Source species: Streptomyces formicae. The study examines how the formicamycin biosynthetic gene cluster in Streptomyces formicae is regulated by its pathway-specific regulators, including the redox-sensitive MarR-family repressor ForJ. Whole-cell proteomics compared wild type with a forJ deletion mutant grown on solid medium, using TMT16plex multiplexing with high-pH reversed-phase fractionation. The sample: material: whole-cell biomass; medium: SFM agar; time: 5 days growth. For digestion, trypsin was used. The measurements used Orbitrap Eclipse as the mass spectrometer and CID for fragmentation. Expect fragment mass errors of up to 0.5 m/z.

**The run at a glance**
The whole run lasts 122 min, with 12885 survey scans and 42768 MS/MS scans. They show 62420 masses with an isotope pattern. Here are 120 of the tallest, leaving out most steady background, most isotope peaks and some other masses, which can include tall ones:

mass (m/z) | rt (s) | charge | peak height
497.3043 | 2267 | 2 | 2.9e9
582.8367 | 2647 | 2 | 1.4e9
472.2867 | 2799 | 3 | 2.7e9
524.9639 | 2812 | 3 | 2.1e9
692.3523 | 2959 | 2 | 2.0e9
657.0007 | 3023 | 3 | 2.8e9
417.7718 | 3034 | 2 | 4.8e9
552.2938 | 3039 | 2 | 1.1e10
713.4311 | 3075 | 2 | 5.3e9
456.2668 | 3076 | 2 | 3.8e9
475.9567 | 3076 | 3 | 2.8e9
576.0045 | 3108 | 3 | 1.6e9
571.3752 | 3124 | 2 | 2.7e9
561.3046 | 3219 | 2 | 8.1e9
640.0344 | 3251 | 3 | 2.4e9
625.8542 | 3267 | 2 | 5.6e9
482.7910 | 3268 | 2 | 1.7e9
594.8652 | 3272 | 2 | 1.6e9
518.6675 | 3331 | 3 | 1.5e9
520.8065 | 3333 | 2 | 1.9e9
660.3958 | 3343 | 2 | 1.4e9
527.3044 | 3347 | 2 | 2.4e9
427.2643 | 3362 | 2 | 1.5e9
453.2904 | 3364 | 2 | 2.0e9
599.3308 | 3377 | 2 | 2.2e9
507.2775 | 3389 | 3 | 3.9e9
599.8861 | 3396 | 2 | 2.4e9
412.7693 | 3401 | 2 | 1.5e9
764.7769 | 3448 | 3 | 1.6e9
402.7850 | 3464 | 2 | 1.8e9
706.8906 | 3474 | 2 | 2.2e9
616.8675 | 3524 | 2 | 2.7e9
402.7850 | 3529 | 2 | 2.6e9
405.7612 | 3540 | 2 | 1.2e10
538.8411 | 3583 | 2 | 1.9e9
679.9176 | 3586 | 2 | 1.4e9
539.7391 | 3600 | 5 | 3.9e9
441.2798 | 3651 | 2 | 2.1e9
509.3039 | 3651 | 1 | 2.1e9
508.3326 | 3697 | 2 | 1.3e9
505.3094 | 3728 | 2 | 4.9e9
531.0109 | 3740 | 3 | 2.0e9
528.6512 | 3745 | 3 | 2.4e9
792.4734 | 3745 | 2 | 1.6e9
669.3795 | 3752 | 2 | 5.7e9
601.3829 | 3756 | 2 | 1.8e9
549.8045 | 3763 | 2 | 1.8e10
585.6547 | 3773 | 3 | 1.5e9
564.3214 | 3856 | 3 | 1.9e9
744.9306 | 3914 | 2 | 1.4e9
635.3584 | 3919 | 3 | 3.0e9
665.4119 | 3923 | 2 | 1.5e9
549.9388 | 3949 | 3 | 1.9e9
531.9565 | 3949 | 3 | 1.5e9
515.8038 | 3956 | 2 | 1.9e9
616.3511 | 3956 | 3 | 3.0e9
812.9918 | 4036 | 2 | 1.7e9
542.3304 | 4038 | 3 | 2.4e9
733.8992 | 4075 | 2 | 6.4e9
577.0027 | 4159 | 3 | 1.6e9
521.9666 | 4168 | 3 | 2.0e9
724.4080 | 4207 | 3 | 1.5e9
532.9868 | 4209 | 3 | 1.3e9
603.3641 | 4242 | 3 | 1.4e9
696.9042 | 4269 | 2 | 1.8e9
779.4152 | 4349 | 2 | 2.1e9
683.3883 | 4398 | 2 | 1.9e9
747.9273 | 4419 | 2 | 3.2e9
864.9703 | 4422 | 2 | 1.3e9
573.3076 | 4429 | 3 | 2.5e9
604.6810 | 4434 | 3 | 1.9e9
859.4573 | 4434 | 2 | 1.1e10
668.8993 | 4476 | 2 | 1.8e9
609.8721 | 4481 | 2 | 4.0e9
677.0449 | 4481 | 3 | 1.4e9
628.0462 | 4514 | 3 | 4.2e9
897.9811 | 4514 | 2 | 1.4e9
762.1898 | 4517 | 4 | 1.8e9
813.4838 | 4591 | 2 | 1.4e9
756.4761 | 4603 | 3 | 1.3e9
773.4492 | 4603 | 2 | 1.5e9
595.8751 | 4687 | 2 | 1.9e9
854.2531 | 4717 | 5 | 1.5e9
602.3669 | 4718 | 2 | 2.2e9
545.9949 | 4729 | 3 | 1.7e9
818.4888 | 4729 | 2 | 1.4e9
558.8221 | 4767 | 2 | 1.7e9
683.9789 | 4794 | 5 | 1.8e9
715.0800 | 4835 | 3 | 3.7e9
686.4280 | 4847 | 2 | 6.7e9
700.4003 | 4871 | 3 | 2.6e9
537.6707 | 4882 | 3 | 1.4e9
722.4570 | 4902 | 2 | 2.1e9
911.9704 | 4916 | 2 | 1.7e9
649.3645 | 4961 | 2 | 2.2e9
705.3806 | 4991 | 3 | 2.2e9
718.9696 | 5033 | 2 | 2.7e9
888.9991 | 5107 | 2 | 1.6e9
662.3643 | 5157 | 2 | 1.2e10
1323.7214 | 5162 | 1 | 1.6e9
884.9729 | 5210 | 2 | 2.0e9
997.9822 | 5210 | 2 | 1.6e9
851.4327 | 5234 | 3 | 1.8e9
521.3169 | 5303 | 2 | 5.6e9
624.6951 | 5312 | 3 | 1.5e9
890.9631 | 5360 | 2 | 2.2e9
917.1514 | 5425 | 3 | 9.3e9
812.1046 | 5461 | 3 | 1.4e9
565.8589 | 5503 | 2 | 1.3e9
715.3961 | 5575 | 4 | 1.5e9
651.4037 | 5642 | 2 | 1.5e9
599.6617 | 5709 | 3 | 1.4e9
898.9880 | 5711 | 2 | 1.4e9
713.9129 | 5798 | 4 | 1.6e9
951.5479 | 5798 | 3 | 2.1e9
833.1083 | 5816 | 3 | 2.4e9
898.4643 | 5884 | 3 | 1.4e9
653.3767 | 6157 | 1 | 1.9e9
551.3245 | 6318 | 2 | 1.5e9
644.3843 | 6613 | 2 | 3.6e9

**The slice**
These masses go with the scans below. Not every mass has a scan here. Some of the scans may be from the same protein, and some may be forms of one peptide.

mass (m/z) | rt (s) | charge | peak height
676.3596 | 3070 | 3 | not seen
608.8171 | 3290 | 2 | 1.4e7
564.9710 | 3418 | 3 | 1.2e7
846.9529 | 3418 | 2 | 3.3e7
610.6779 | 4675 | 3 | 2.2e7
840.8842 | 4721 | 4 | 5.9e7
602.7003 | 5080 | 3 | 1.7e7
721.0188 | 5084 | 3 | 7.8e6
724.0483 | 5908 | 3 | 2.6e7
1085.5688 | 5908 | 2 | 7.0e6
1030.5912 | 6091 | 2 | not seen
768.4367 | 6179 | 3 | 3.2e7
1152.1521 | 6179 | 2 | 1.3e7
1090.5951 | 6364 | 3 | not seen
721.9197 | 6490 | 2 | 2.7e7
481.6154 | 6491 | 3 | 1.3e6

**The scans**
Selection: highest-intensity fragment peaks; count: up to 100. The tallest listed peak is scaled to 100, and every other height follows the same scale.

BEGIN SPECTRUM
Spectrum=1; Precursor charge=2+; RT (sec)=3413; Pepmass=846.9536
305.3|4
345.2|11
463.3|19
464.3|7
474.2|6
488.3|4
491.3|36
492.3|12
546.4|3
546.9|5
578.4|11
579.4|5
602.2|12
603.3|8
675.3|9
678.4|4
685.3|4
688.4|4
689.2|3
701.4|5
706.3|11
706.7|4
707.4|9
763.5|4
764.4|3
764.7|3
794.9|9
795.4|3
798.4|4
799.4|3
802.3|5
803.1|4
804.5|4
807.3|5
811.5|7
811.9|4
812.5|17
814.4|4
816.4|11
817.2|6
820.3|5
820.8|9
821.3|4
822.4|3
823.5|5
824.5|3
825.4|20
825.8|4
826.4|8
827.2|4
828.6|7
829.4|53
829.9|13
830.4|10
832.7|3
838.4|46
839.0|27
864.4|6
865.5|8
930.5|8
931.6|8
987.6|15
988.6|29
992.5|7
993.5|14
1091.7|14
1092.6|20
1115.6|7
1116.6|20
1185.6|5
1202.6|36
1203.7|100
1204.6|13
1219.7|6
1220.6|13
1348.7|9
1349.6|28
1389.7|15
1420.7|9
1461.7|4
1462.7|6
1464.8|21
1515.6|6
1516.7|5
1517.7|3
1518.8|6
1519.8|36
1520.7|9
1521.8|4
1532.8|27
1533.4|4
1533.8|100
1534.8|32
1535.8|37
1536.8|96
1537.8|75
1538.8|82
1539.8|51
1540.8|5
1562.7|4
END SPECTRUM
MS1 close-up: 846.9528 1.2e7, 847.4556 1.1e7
Explained peaks:
345.2	y3 +AVR
474.2	y4 +E
602.2	y5 +Q
701.4	y6 +V
829.4	y7 +Q
930.5	y8 +T
987.6	y9 +G
1115.6	y10 +Q
1202.6	y11 +S
491.3	b1 +(tmtpro)-W
578.4	b2 +S
706.3	b3 +Q
763.5	b4 +G
864.4	b5 +T
992.5	b6 +Q
1091.7	b7 +V
1219.7	b8 +Q
1348.7	b9 +E
1518.8	b11 +AV
811.5	y7-18
1185.6	y11-17
688.4	b3-18
463.3	a1
678.4	a3
838.4	precursor-18^2
492.3	b1+i
579.4	b2+i
First choice: (tmtpro)-WSQGTQVQEAVR, probability 99%
Protein: TraD/TraG TraM recognition site domain-containing protein (KY5_3841, A0A291QAX2)

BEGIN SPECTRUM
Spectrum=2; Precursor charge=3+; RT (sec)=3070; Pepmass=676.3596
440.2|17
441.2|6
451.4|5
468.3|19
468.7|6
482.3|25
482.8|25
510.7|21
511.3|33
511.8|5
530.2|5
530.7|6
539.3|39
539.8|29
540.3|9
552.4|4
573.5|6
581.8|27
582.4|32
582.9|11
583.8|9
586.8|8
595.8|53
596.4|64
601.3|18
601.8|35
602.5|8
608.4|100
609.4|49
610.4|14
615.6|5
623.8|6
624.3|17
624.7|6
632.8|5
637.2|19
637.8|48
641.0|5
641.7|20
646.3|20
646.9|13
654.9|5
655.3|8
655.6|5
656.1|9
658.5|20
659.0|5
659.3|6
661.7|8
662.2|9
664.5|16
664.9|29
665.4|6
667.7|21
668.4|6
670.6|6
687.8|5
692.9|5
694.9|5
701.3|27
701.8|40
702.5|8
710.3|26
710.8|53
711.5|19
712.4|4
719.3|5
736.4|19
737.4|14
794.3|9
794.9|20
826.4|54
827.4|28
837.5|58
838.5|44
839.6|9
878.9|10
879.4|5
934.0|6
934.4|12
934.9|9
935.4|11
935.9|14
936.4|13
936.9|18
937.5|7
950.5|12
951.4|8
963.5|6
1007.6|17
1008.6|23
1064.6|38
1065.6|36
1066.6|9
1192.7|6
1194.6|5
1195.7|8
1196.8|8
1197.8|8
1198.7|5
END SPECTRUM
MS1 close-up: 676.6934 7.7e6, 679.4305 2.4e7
Explained peaks:
440.2	y4
511.3	y5 +A
608.4	y6 +P
736.4	y7 +Q
837.5	y8 +T
950.5	y9 +I
1007.6	y10 +G
1064.6	y11 +G
601.3	y12^2 +H
659.0	y13^2 +D
826.4	b5
963.5	b6 +H
482.3	b6^2
539.3	b8^2 +GG
595.8	b9^2 +I
646.3	b10^2 +T
710.8	b11^2 +Q
582.4	a3
441.2	y4+i
609.4	y6+i
827.4	b5+i
951.4	y9+i
First choice: (tmtpro)-GTFTDHGGITQPAPAPR, probability 99%
Protein: CoA transferase (J4032_14440, A0ABY3WM82)

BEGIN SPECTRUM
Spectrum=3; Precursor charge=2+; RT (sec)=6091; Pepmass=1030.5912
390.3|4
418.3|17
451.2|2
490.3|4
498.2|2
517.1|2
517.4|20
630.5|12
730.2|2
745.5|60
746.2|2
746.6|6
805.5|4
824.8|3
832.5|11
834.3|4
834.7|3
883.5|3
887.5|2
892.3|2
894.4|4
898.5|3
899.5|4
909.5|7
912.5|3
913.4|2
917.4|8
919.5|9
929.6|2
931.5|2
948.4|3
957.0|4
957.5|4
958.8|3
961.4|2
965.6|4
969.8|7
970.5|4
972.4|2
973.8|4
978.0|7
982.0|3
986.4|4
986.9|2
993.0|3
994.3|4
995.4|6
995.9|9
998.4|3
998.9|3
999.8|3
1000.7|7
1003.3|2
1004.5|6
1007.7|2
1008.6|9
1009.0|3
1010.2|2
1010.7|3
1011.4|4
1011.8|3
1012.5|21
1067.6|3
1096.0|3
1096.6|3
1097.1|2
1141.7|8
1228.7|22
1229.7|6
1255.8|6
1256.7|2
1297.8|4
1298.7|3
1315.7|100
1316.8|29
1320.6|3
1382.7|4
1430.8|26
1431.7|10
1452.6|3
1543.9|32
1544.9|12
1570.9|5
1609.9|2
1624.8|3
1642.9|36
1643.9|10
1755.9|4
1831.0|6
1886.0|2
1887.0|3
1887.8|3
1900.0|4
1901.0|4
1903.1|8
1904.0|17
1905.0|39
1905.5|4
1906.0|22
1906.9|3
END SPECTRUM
Explained peaks:
490.3	y4
805.5	y6 +WE
919.5	y7 +N
1228.7	y10 +PVL
1315.7	y11 +S
1430.8	y12 +D
1543.9	y13 +L
1642.9	y14 +V
418.3	b1 +(tmtpro)-L
517.4	b2 +V
630.5	b3 +L
745.5	b4 +D
832.5	b5 +S
929.6	b6 +P
1141.7	b8 +VL
1255.8	b9 +N
1570.9	b11 +WE
1886.0	b14 +TTL
1297.8	y11-18
1624.8	y14-18
1010.7	b7-18
1755.9	b13-17
390.3	a1
1000.7	a7
1229.7	y10+i
1256.7	b9+i
1316.8	y11+i
1431.7	y12+i
1544.9	y13+i
1643.9	y14+i
1887.0	b14+i
First choice: (tmtpro)-LVLDSPVLNWETTLR, probability 99%
Protein: Putative secreted protein (KY5_1762c, A0A291Q4S2)

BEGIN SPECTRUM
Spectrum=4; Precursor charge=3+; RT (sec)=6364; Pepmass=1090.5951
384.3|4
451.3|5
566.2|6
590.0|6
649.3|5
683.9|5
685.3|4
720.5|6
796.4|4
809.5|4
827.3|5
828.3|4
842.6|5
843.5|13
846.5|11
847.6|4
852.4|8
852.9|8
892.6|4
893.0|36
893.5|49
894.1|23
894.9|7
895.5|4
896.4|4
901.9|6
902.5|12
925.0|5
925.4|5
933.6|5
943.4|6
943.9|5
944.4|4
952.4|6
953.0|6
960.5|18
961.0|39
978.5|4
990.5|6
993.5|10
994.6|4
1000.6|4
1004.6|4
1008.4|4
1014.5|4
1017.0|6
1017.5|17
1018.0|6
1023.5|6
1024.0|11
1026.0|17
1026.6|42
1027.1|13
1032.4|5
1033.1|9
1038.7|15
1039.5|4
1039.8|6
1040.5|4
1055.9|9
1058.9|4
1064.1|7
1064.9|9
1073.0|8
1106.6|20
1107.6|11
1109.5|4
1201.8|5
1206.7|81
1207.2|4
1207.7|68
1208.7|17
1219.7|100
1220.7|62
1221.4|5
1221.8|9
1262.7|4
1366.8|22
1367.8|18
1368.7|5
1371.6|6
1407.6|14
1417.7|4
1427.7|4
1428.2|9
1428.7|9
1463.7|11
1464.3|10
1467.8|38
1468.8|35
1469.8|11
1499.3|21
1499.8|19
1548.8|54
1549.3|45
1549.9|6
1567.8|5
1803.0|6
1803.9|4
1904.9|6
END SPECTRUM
Explained peaks:
842.6	y8
1038.7	y10 +PV
1206.7	y12 +PA
1366.8	y13 +C(cam)
683.9	y13^2
1467.8	y14 +T
1026.6	y20^2
649.3	b3 +(tmtpro)-NVM
720.5	b4 +A
993.5	b7 +TGD
1106.6	b8 +I
1219.7	b9 +L
852.9	b14^2
1803.0	b15 +V
902.5	b15^2
1428.2	b25^2
1463.7	b26^2 +A
1548.8	b28^2 +AV
1201.8	b9-18
843.5	b14-18^2
893.5	b15-18^2
1023.5	b17-18^2
1017.5	y20-17^2 or y20-18^2
994.6	b7+i
1039.5	y10+i
1107.6	b8+i
1220.7	b9+i
1367.8	y13+i
1468.8	y14+i
1803.9	b15+i
First choice: (tmtpro)-NVMATGDILPTGQTVTC(cam)PAPVAELLAAVR, probability 90%
Protein: Xanthine dehydrogenase, molybdenum binding subunit (KY5_3098c, A0A291Q9C1)

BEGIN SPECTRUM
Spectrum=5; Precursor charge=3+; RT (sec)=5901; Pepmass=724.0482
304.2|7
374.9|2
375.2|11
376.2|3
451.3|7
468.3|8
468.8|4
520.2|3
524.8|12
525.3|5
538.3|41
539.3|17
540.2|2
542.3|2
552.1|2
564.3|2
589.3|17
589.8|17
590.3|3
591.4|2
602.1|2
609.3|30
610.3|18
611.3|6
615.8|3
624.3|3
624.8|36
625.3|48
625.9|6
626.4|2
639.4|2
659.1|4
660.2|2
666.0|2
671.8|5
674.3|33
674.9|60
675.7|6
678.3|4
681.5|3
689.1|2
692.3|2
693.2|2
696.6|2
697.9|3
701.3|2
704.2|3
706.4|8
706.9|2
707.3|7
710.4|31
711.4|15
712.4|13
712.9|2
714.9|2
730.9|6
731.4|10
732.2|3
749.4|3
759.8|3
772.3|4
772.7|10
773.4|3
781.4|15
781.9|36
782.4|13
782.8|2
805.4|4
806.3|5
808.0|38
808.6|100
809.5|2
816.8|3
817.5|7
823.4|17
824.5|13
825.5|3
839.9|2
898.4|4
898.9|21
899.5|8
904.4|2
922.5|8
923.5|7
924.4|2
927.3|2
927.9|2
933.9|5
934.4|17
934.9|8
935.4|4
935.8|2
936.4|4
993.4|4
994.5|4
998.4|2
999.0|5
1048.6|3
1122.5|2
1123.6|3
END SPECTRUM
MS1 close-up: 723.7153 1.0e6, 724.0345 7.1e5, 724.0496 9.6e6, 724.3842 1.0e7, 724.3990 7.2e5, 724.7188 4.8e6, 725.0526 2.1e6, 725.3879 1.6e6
Explained peaks:
304.2	y2 +ER
375.2	y3 +A
538.3	y4 +Y
609.3	y5 +A
710.4	y6 +T
823.4	y7 +L
922.5	y8 +V
993.4	y9 +A
1122.5	y10 +E
678.3	b5
749.4	b6 +A
1048.6	b9 +GEL
524.8	b9^2
589.8	b10^2 +E
624.8	b11^2 +A
674.3	b12^2 +V
730.9	b13^2 +L
781.9	b14^2 +T
898.9	b16^2 +AY
934.4	b17^2 +A
808.0	b15-18^2
539.3	y4+i
First choice: (tmtpro)-ASSGAAGELEAVLTAYAER, probability 99%
Protein: TraD/TraG TraM recognition site domain-containing protein (KY5_3841, A0A291QAX2)

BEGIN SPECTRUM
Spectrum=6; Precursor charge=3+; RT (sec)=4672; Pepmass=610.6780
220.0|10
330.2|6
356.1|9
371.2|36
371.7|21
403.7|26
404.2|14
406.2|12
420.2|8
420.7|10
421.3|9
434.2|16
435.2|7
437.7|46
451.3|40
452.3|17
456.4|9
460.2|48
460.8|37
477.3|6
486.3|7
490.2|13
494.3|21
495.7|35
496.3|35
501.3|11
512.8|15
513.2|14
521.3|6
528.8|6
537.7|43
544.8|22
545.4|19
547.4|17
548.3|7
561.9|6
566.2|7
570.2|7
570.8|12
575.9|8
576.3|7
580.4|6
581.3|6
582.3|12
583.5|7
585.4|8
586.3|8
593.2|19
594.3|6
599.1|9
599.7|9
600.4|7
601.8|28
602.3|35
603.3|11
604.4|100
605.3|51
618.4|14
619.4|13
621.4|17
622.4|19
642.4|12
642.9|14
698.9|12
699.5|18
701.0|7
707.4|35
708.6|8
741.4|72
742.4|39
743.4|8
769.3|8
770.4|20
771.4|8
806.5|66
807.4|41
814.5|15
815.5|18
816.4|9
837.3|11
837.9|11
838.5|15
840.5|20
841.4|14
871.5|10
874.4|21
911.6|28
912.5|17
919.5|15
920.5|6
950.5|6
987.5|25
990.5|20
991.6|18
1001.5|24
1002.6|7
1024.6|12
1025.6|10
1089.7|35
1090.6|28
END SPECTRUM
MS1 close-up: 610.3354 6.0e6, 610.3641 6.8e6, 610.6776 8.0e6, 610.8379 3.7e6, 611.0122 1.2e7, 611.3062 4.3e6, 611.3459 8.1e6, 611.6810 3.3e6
Explained peaks:
434.2	y4
547.4	y5 +L
604.4	y6 +G
741.4	y7 +H
371.2	y7^2
840.5	y8 +V
420.7	y8^2
911.6	y9 +A
456.4	y9^2
1024.6	y10 +I
512.8	y10^2
420.2	b1 +(tmtpro)-D
521.3	b2 +T
707.4	b3 +W
806.5	b4 +V
919.5	b5 +I
1089.7	b7 +AV
545.4	b7^2
642.4	b9^2 +HG
698.9	b10^2 +L
548.3	y5+i
605.3	y6+i
708.6	b3+i
742.4	y7+i
807.4	b4+i
841.4	y8+i
912.5	y9+i
920.5	b5+i
1090.6	b7+i
First choice: (tmtpro)-DTWVIAVHGLGTTR, probability 99%
Protein: Putative secreted protein (KY5_1762c, A0A291Q4S2)

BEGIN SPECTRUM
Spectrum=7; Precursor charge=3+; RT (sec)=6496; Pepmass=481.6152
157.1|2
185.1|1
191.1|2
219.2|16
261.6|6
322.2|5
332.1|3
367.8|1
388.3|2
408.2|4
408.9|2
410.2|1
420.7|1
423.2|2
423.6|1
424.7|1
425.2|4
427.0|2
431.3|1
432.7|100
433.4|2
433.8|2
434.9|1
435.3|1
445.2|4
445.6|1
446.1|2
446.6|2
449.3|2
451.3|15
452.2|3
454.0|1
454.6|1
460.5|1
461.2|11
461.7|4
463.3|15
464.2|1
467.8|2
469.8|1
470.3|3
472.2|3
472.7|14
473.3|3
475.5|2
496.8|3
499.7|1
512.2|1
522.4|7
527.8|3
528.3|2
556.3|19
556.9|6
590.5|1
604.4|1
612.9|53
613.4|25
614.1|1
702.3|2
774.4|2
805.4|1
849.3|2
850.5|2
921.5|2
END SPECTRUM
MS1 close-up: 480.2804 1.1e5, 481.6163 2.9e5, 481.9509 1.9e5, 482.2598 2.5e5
Explained peaks:
451.3	y1 +K(tmtpro)
522.4	y2 +A
921.5	b6
461.2	b6^2
433.4	y1-18
First choice: (tmtpro)-ESLTDAAK(tmtpro), probability 90%
Protein: Putative gluconeogenesis factor (KY5_1874c, A0A291Q5K8)

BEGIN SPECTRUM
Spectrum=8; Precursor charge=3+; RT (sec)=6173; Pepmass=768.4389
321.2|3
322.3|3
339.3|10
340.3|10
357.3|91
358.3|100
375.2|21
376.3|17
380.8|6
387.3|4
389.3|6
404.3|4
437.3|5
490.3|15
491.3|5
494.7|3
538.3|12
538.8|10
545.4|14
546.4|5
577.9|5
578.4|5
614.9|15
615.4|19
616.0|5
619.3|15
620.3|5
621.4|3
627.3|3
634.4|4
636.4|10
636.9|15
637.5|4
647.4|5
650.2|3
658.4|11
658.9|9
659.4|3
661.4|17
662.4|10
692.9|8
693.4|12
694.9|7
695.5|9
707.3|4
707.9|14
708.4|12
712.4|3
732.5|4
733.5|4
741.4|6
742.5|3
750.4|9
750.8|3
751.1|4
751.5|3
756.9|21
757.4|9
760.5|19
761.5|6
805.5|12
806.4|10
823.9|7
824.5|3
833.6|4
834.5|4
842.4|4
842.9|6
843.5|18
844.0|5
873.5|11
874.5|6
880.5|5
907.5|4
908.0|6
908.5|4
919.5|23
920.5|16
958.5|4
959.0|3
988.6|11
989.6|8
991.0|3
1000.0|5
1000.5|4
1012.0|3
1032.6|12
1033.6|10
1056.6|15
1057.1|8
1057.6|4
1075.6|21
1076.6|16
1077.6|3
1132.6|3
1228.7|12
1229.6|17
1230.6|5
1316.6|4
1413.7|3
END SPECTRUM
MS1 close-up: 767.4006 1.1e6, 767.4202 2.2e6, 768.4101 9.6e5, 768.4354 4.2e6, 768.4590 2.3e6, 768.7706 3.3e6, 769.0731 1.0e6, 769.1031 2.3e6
Against scan 3, this peptide measures about 243.13 Da heavier. Shared peaks include scan 3's y4, y6, y7 and y10. Moved by the same mass: scan 3's b1 to 661.4 (b4 here), b2 to 760.5 (b5 here), b3 to 873.5 (b6 here), b4 to 988.6 (b7 here), b5 to 1075.6 (b8 here).
Explained peaks:
389.3	y3 +TLR
490.3	y4 +T
619.3	y5 +E
805.5	y6 +W
919.5	y7 +N
1032.6	y8 +L
1228.7	y10 +PV
614.9	y10^2
658.4	y11^2 +S
404.3	b1 +(tmtpro)-V
661.4	b4 +SGL
760.5	b5 +V
873.5	b6 +L
988.6	b7 +D
1075.6	b8 +S
636.4	b10^2 +PV
692.9	b11^2 +L
750.4	b12^2 +N
843.5	b13^2 +W
1413.7	y12-17
732.5	a5
620.3	y5+i
662.4	b4+i
761.5	b5+i
874.5	b6+i
920.5	y7+i
989.6	b7+i
1076.6	b8+i
First choice: (tmtpro)-VSGLVLDSPVLNWETTLR, probability 99%
Protein: Putative secreted protein (KY5_1762c, A0A291Q4S2)

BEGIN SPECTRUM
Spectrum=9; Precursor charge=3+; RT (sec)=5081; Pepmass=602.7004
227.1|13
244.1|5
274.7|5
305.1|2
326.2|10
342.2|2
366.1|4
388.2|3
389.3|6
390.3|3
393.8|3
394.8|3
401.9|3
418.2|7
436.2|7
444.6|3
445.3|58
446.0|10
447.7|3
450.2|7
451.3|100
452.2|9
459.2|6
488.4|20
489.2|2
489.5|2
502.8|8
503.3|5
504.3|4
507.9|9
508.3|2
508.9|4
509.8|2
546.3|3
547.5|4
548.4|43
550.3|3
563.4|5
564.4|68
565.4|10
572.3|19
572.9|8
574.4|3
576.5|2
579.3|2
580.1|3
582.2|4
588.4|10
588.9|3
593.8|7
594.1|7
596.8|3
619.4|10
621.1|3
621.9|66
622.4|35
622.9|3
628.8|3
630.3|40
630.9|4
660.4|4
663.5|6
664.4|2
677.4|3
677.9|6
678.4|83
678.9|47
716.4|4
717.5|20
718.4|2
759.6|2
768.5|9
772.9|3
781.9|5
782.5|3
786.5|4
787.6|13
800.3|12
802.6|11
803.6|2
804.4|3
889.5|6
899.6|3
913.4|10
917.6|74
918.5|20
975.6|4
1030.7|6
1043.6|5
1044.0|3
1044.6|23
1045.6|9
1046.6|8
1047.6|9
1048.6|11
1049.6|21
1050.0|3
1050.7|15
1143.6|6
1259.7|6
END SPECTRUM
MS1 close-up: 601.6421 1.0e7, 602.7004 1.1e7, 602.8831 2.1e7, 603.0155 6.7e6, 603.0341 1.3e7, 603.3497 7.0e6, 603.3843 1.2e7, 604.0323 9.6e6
Explained peaks:
451.3	y1 +K(tmtpro)
564.4	y2 +L
663.5	y3 +V
889.5	y5 +PE
445.3	y5^2
502.8	y6^2 +D
418.2	b1 +(tmtpro)-I
660.4	b3 +LE
802.6	b5 +AA
917.6	b6 +D
507.9	b7^2 +P
1143.6	b8 +E
572.3	b8^2
621.9	b9^2 +V
678.4	b10^2 +L
452.2	y1+i
565.4	y2+i
664.4	y3+i
803.6	b5+i
918.5	b6+i
First choice: (tmtpro)-ILEAADPEVLK(tmtpro), probability 99%
Protein: Putative secreted protein (KY5_1762c, A0A291Q4S2)

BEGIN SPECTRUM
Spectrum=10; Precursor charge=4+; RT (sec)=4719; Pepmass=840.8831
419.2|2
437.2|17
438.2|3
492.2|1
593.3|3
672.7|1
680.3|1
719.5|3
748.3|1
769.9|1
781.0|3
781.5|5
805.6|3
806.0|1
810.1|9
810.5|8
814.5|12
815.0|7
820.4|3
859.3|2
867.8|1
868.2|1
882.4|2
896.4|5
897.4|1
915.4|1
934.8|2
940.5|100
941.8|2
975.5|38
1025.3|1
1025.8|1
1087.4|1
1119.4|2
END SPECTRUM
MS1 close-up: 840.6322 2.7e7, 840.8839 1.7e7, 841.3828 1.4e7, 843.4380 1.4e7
Explained peaks: none made
First choice: no confident match

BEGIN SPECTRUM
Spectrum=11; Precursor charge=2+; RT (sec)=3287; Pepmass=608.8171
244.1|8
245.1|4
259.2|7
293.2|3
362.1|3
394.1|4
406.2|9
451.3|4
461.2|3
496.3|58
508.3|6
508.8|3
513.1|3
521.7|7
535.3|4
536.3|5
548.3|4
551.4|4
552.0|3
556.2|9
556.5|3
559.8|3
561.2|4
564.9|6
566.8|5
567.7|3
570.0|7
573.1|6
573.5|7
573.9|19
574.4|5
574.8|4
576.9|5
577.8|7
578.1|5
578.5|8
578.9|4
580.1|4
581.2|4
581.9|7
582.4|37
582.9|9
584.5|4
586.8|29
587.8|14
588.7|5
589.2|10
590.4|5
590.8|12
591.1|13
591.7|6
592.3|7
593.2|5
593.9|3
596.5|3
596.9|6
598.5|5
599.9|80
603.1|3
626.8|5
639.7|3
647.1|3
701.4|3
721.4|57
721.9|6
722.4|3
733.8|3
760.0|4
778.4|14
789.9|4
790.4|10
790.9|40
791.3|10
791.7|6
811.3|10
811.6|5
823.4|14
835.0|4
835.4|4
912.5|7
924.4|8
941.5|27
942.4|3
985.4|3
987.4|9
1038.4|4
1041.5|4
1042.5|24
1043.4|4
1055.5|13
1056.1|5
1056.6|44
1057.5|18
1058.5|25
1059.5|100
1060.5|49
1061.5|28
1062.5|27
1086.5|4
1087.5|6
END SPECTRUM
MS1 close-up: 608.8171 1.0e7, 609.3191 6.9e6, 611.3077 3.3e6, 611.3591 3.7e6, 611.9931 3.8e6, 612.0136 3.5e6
Explained peaks:
496.3	y4
811.3	y6 +WE
721.4	b3 +(tmtpro)-TWE
778.4	b4 +G
941.5	b5 +Y
1042.5	b6 +T
406.2	b1 or y6^2
599.9	precursor-18^2
942.4	b5+i
1043.4	b6+i
First choice: (tmtpro)-TWEGYTR, probability 95%
Protein: Membrane protein (KY5_4519, A0A291QDG0)

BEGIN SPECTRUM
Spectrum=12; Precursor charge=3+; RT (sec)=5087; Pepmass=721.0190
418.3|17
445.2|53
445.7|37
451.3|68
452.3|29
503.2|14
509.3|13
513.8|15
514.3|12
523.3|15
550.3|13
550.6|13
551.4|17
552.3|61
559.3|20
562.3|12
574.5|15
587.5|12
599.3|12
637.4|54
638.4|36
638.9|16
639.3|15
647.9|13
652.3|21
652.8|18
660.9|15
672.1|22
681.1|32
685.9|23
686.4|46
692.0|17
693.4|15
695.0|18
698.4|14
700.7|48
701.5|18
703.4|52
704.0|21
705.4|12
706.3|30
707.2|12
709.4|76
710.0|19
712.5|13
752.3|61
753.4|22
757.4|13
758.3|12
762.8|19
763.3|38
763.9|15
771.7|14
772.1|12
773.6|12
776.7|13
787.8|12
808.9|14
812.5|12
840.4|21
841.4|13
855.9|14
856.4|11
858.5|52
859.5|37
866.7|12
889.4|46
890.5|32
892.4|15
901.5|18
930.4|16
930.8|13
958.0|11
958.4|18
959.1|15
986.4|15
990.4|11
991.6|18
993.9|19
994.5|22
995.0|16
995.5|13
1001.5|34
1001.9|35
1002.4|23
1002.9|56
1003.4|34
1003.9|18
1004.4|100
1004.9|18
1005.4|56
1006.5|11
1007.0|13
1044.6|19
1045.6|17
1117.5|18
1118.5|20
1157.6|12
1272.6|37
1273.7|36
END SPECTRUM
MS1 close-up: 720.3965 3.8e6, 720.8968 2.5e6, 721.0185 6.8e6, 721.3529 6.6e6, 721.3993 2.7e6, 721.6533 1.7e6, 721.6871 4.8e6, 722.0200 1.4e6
Explained peaks:
523.3	y5
637.4	y6 +N
752.3	y7 +D
889.4	y8 +H
445.2	y8^2
1004.4	y9 +D
1117.5	y10 +L
559.3	y10^2
652.3	y11^2 +W
599.3	b2 +(tmtpro)-FF
757.4	b4 +GT
858.5	b5 +T
1044.6	b6 +W
1157.6	b7 +L
1272.6	b8 +D
705.4	b9^2 +H
763.3	b10^2 +D
958.4	b14^2
993.9	b15^2 +A
859.5	b5+i
890.5	y8+i
1273.7	b8+i
First choice: (tmtpro)-FFGTTWLDHDNGYGAR, probability 99%
Protein: Membrane protein (KY5_4519, A0A291QDG0)

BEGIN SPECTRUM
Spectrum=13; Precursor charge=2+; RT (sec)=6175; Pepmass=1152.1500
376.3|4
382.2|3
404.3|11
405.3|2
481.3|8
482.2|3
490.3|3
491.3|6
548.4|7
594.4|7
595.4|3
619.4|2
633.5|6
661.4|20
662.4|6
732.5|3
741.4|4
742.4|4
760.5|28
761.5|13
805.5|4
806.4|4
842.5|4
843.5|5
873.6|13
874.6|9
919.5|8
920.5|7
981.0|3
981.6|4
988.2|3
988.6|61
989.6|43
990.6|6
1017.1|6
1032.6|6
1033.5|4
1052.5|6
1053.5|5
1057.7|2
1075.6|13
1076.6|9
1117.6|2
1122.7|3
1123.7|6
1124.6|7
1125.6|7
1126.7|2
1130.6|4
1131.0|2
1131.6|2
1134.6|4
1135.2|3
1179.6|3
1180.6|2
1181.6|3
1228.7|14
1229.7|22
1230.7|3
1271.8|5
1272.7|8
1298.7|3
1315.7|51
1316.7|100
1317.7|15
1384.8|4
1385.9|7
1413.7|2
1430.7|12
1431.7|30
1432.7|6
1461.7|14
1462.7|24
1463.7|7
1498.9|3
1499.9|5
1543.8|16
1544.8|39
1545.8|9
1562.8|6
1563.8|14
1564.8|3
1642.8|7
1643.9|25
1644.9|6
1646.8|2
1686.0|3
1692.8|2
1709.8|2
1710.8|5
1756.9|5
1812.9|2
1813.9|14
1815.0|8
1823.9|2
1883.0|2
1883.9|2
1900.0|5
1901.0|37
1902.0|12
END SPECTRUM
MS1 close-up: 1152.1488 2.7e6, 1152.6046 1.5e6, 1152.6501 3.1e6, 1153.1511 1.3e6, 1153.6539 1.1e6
The same neutral mass as scan 8, in a different charge state and at about the same time. Recurring here: that scan's b7, b8, y4, y5, y6, y7, y8 and y10.
Explained peaks:
490.3	y4
619.4	y5 +E
805.5	y6 +W
919.5	y7 +N
1032.6	y8 +L
1228.7	y10 +PV
1315.7	y11 +S
1430.7	y12 +D
1543.8	y13 +L
1642.8	y14 +V
1812.9	y16 +GL
1900.0	y17 +S
404.3	b1 +(tmtpro)-V
491.3	b2 +S
548.4	b3 +G
661.4	b4 +L
760.5	b5 +V
873.6	b6 +L
988.6	b7 +D
1075.6	b8 +S
1271.8	b10 +PV
1384.8	b11 +L
1498.9	b12 +N
1813.9	b14 +WE
1298.7	y11-17
1413.7	y12-17
1883.0	y17-17
1057.7	b8-18
376.3	a1
633.5	a4
732.5	a5
405.3	b1+i
662.4	b4+i
761.5	b5+i
874.6	b6+i
989.6	b7+i
1033.5	y8+i
1076.6	b8+i
1815.0	b14+i
1883.9	y17-17+i
First choice: (tmtpro)-VSGLVLDSPVLNWETTLR, probability 99%
Protein: Putative secreted protein (KY5_1762c, A0A291Q4S2)

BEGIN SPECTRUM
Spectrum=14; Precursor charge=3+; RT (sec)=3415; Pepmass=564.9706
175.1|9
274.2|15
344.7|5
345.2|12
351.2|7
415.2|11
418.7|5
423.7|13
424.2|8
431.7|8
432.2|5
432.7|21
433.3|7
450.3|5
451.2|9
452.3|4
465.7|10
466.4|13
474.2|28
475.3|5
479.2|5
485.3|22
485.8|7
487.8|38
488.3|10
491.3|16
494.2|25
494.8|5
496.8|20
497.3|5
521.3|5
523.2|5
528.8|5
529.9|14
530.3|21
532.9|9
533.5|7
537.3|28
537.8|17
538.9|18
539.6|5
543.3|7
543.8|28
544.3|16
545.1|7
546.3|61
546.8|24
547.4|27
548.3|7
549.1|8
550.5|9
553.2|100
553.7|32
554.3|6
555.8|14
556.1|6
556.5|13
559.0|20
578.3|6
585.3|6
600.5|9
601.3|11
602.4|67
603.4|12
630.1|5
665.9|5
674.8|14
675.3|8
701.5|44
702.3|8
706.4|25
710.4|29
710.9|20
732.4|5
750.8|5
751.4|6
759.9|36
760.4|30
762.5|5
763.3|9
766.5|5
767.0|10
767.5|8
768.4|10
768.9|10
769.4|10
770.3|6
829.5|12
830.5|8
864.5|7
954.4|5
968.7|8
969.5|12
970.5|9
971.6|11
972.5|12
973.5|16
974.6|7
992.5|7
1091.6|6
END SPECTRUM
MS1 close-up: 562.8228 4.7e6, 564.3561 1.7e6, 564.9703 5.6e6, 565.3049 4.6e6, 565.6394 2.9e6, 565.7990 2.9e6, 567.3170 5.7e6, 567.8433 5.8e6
Same neutral mass as scan 1, at another charge and at about the same time. Shared peaks include that scan's b5, b6, b7, y3, y4, y5, y6 and y7.
Explained peaks:
175.1	y1 +R
274.2	y2 +V
345.2	y3 +A
474.2	y4 +E
602.4	y5 +Q
701.5	y6 +V
351.2	y6^2
829.5	y7 +Q
415.2	y7^2
465.7	y8^2 +T
494.2	y9^2 +G
491.3	b1 +(tmtpro)-W
578.3	b2 +S
706.4	b3 +Q
763.3	b4 +G
864.5	b5 +T
992.5	b6 +Q
496.8	b6^2
1091.6	b7 +V
546.3	b7^2
674.8	b9^2 +QE
710.4	b10^2 +A
759.9	b11^2 +V
487.8	b6-18^2
475.3	y4+i
603.4	y5+i
702.3	y6+i
830.5	y7+i
First choice: (tmtpro)-WSQGTQVQEAVR, probability 99%
Protein: TraD/TraG TraM recognition site domain-containing protein (KY5_3841, A0A291QAX2)

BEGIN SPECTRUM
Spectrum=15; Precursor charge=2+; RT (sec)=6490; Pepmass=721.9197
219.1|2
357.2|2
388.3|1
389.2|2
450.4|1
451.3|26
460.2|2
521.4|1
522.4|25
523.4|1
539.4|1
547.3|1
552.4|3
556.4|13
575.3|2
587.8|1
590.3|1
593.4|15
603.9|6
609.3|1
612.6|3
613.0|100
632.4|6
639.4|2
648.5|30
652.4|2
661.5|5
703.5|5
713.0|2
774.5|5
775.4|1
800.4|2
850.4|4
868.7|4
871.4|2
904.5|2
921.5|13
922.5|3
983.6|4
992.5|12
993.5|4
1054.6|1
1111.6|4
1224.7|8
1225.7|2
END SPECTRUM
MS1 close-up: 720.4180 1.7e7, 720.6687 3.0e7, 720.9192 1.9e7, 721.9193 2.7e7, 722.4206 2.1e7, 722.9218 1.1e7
Same neutral mass as scan 7, at another charge and at about the same time. Recurring here: scan 7's b6, y1 and y2.
Explained peaks:
451.3	y1 +K(tmtpro)
522.4	y2 +A
593.4	y3 +A
850.4	b5
921.5	b6 +A
992.5	b7 +A
713.0	precursor-18^2
523.4	y2+i
993.5	b7+i
First choice: (tmtpro)-ESLTDAAK(tmtpro), probability 95%
Protein: Putative gluconeogenesis factor (KY5_1874c, A0A291Q5K8)

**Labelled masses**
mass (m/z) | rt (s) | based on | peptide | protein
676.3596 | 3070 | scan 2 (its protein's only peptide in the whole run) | (tmtpro)-GTFTDHGGITQPAPAPR | CoA transferase (A0ABY3WM82) (rests on one peptide)
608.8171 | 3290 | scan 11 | (tmtpro)-TWEGYTR | Membrane protein (A0A291QDG0)
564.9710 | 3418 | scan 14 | (tmtpro)-WSQGTQVQEAVR | TraD/TraG TraM recognition site domain-containing protein (A0A291QAX2)
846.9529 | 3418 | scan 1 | (tmtpro)-WSQGTQVQEAVR | TraD/TraG TraM recognition site domain-containing protein (A0A291QAX2)
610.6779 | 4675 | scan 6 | (tmtpro)-DTWVIAVHGLGTTR | Putative secreted protein (A0A291Q4S2)
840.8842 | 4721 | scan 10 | no label | -
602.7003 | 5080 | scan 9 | (tmtpro)-ILEAADPEVLK(tmtpro) | Putative secreted protein (A0A291Q4S2)
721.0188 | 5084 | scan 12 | (tmtpro)-FFGTTWLDHDNGYGAR | Membrane protein (A0A291QDG0)
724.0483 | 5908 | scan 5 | (tmtpro)-ASSGAAGELEAVLTAYAER | TraD/TraG TraM recognition site domain-containing protein (A0A291QAX2)
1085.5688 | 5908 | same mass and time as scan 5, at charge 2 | (tmtpro)-ASSGAAGELEAVLTAYAER | TraD/TraG TraM recognition site domain-containing protein (A0A291QAX2)
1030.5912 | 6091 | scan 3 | (tmtpro)-LVLDSPVLNWETTLR | Putative secreted protein (A0A291Q4S2)
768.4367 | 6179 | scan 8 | (tmtpro)-VSGLVLDSPVLNWETTLR | Putative secreted protein (A0A291Q4S2)
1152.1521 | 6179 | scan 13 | (tmtpro)-VSGLVLDSPVLNWETTLR | Putative secreted protein (A0A291Q4S2)
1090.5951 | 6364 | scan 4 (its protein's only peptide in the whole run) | (tmtpro)-NVMATGDILPTGQTVTC(cam)PAPVAELLAAVR | Xanthine dehydrogenase, molybdenum binding subunit (A0A291Q9C1) (rests on one peptide)
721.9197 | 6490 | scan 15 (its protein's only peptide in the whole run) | (tmtpro)-ESLTDAAK(tmtpro) | Putative gluconeogenesis factor (A0A291Q5K8) (rests on one peptide)
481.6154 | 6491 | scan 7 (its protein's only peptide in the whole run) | (tmtpro)-ESLTDAAK(tmtpro) | Putative gluconeogenesis factor (A0A291Q5K8) (rests on one peptide)

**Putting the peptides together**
- Scans 1, 5 and 14: 2 peptides of TraD/TraG TraM recognition site domain-containing protein (KY5_3841, A0A291QAX2). These scans cover residues 314-325 and 333-351 of its 495 residues.
- Scans 3, 6, 8, 9 and 13: 4 peptides of Putative secreted protein (KY5_1762c, A0A291Q4S2). These scans cover residues 159-172, 258-275 and 306-316 of its 379 residues.
- Scans 11 and 12: 2 peptides of Membrane protein (KY5_4519, A0A291QDG0). These scans cover residues 19-34 and 88-94 of its 162 residues.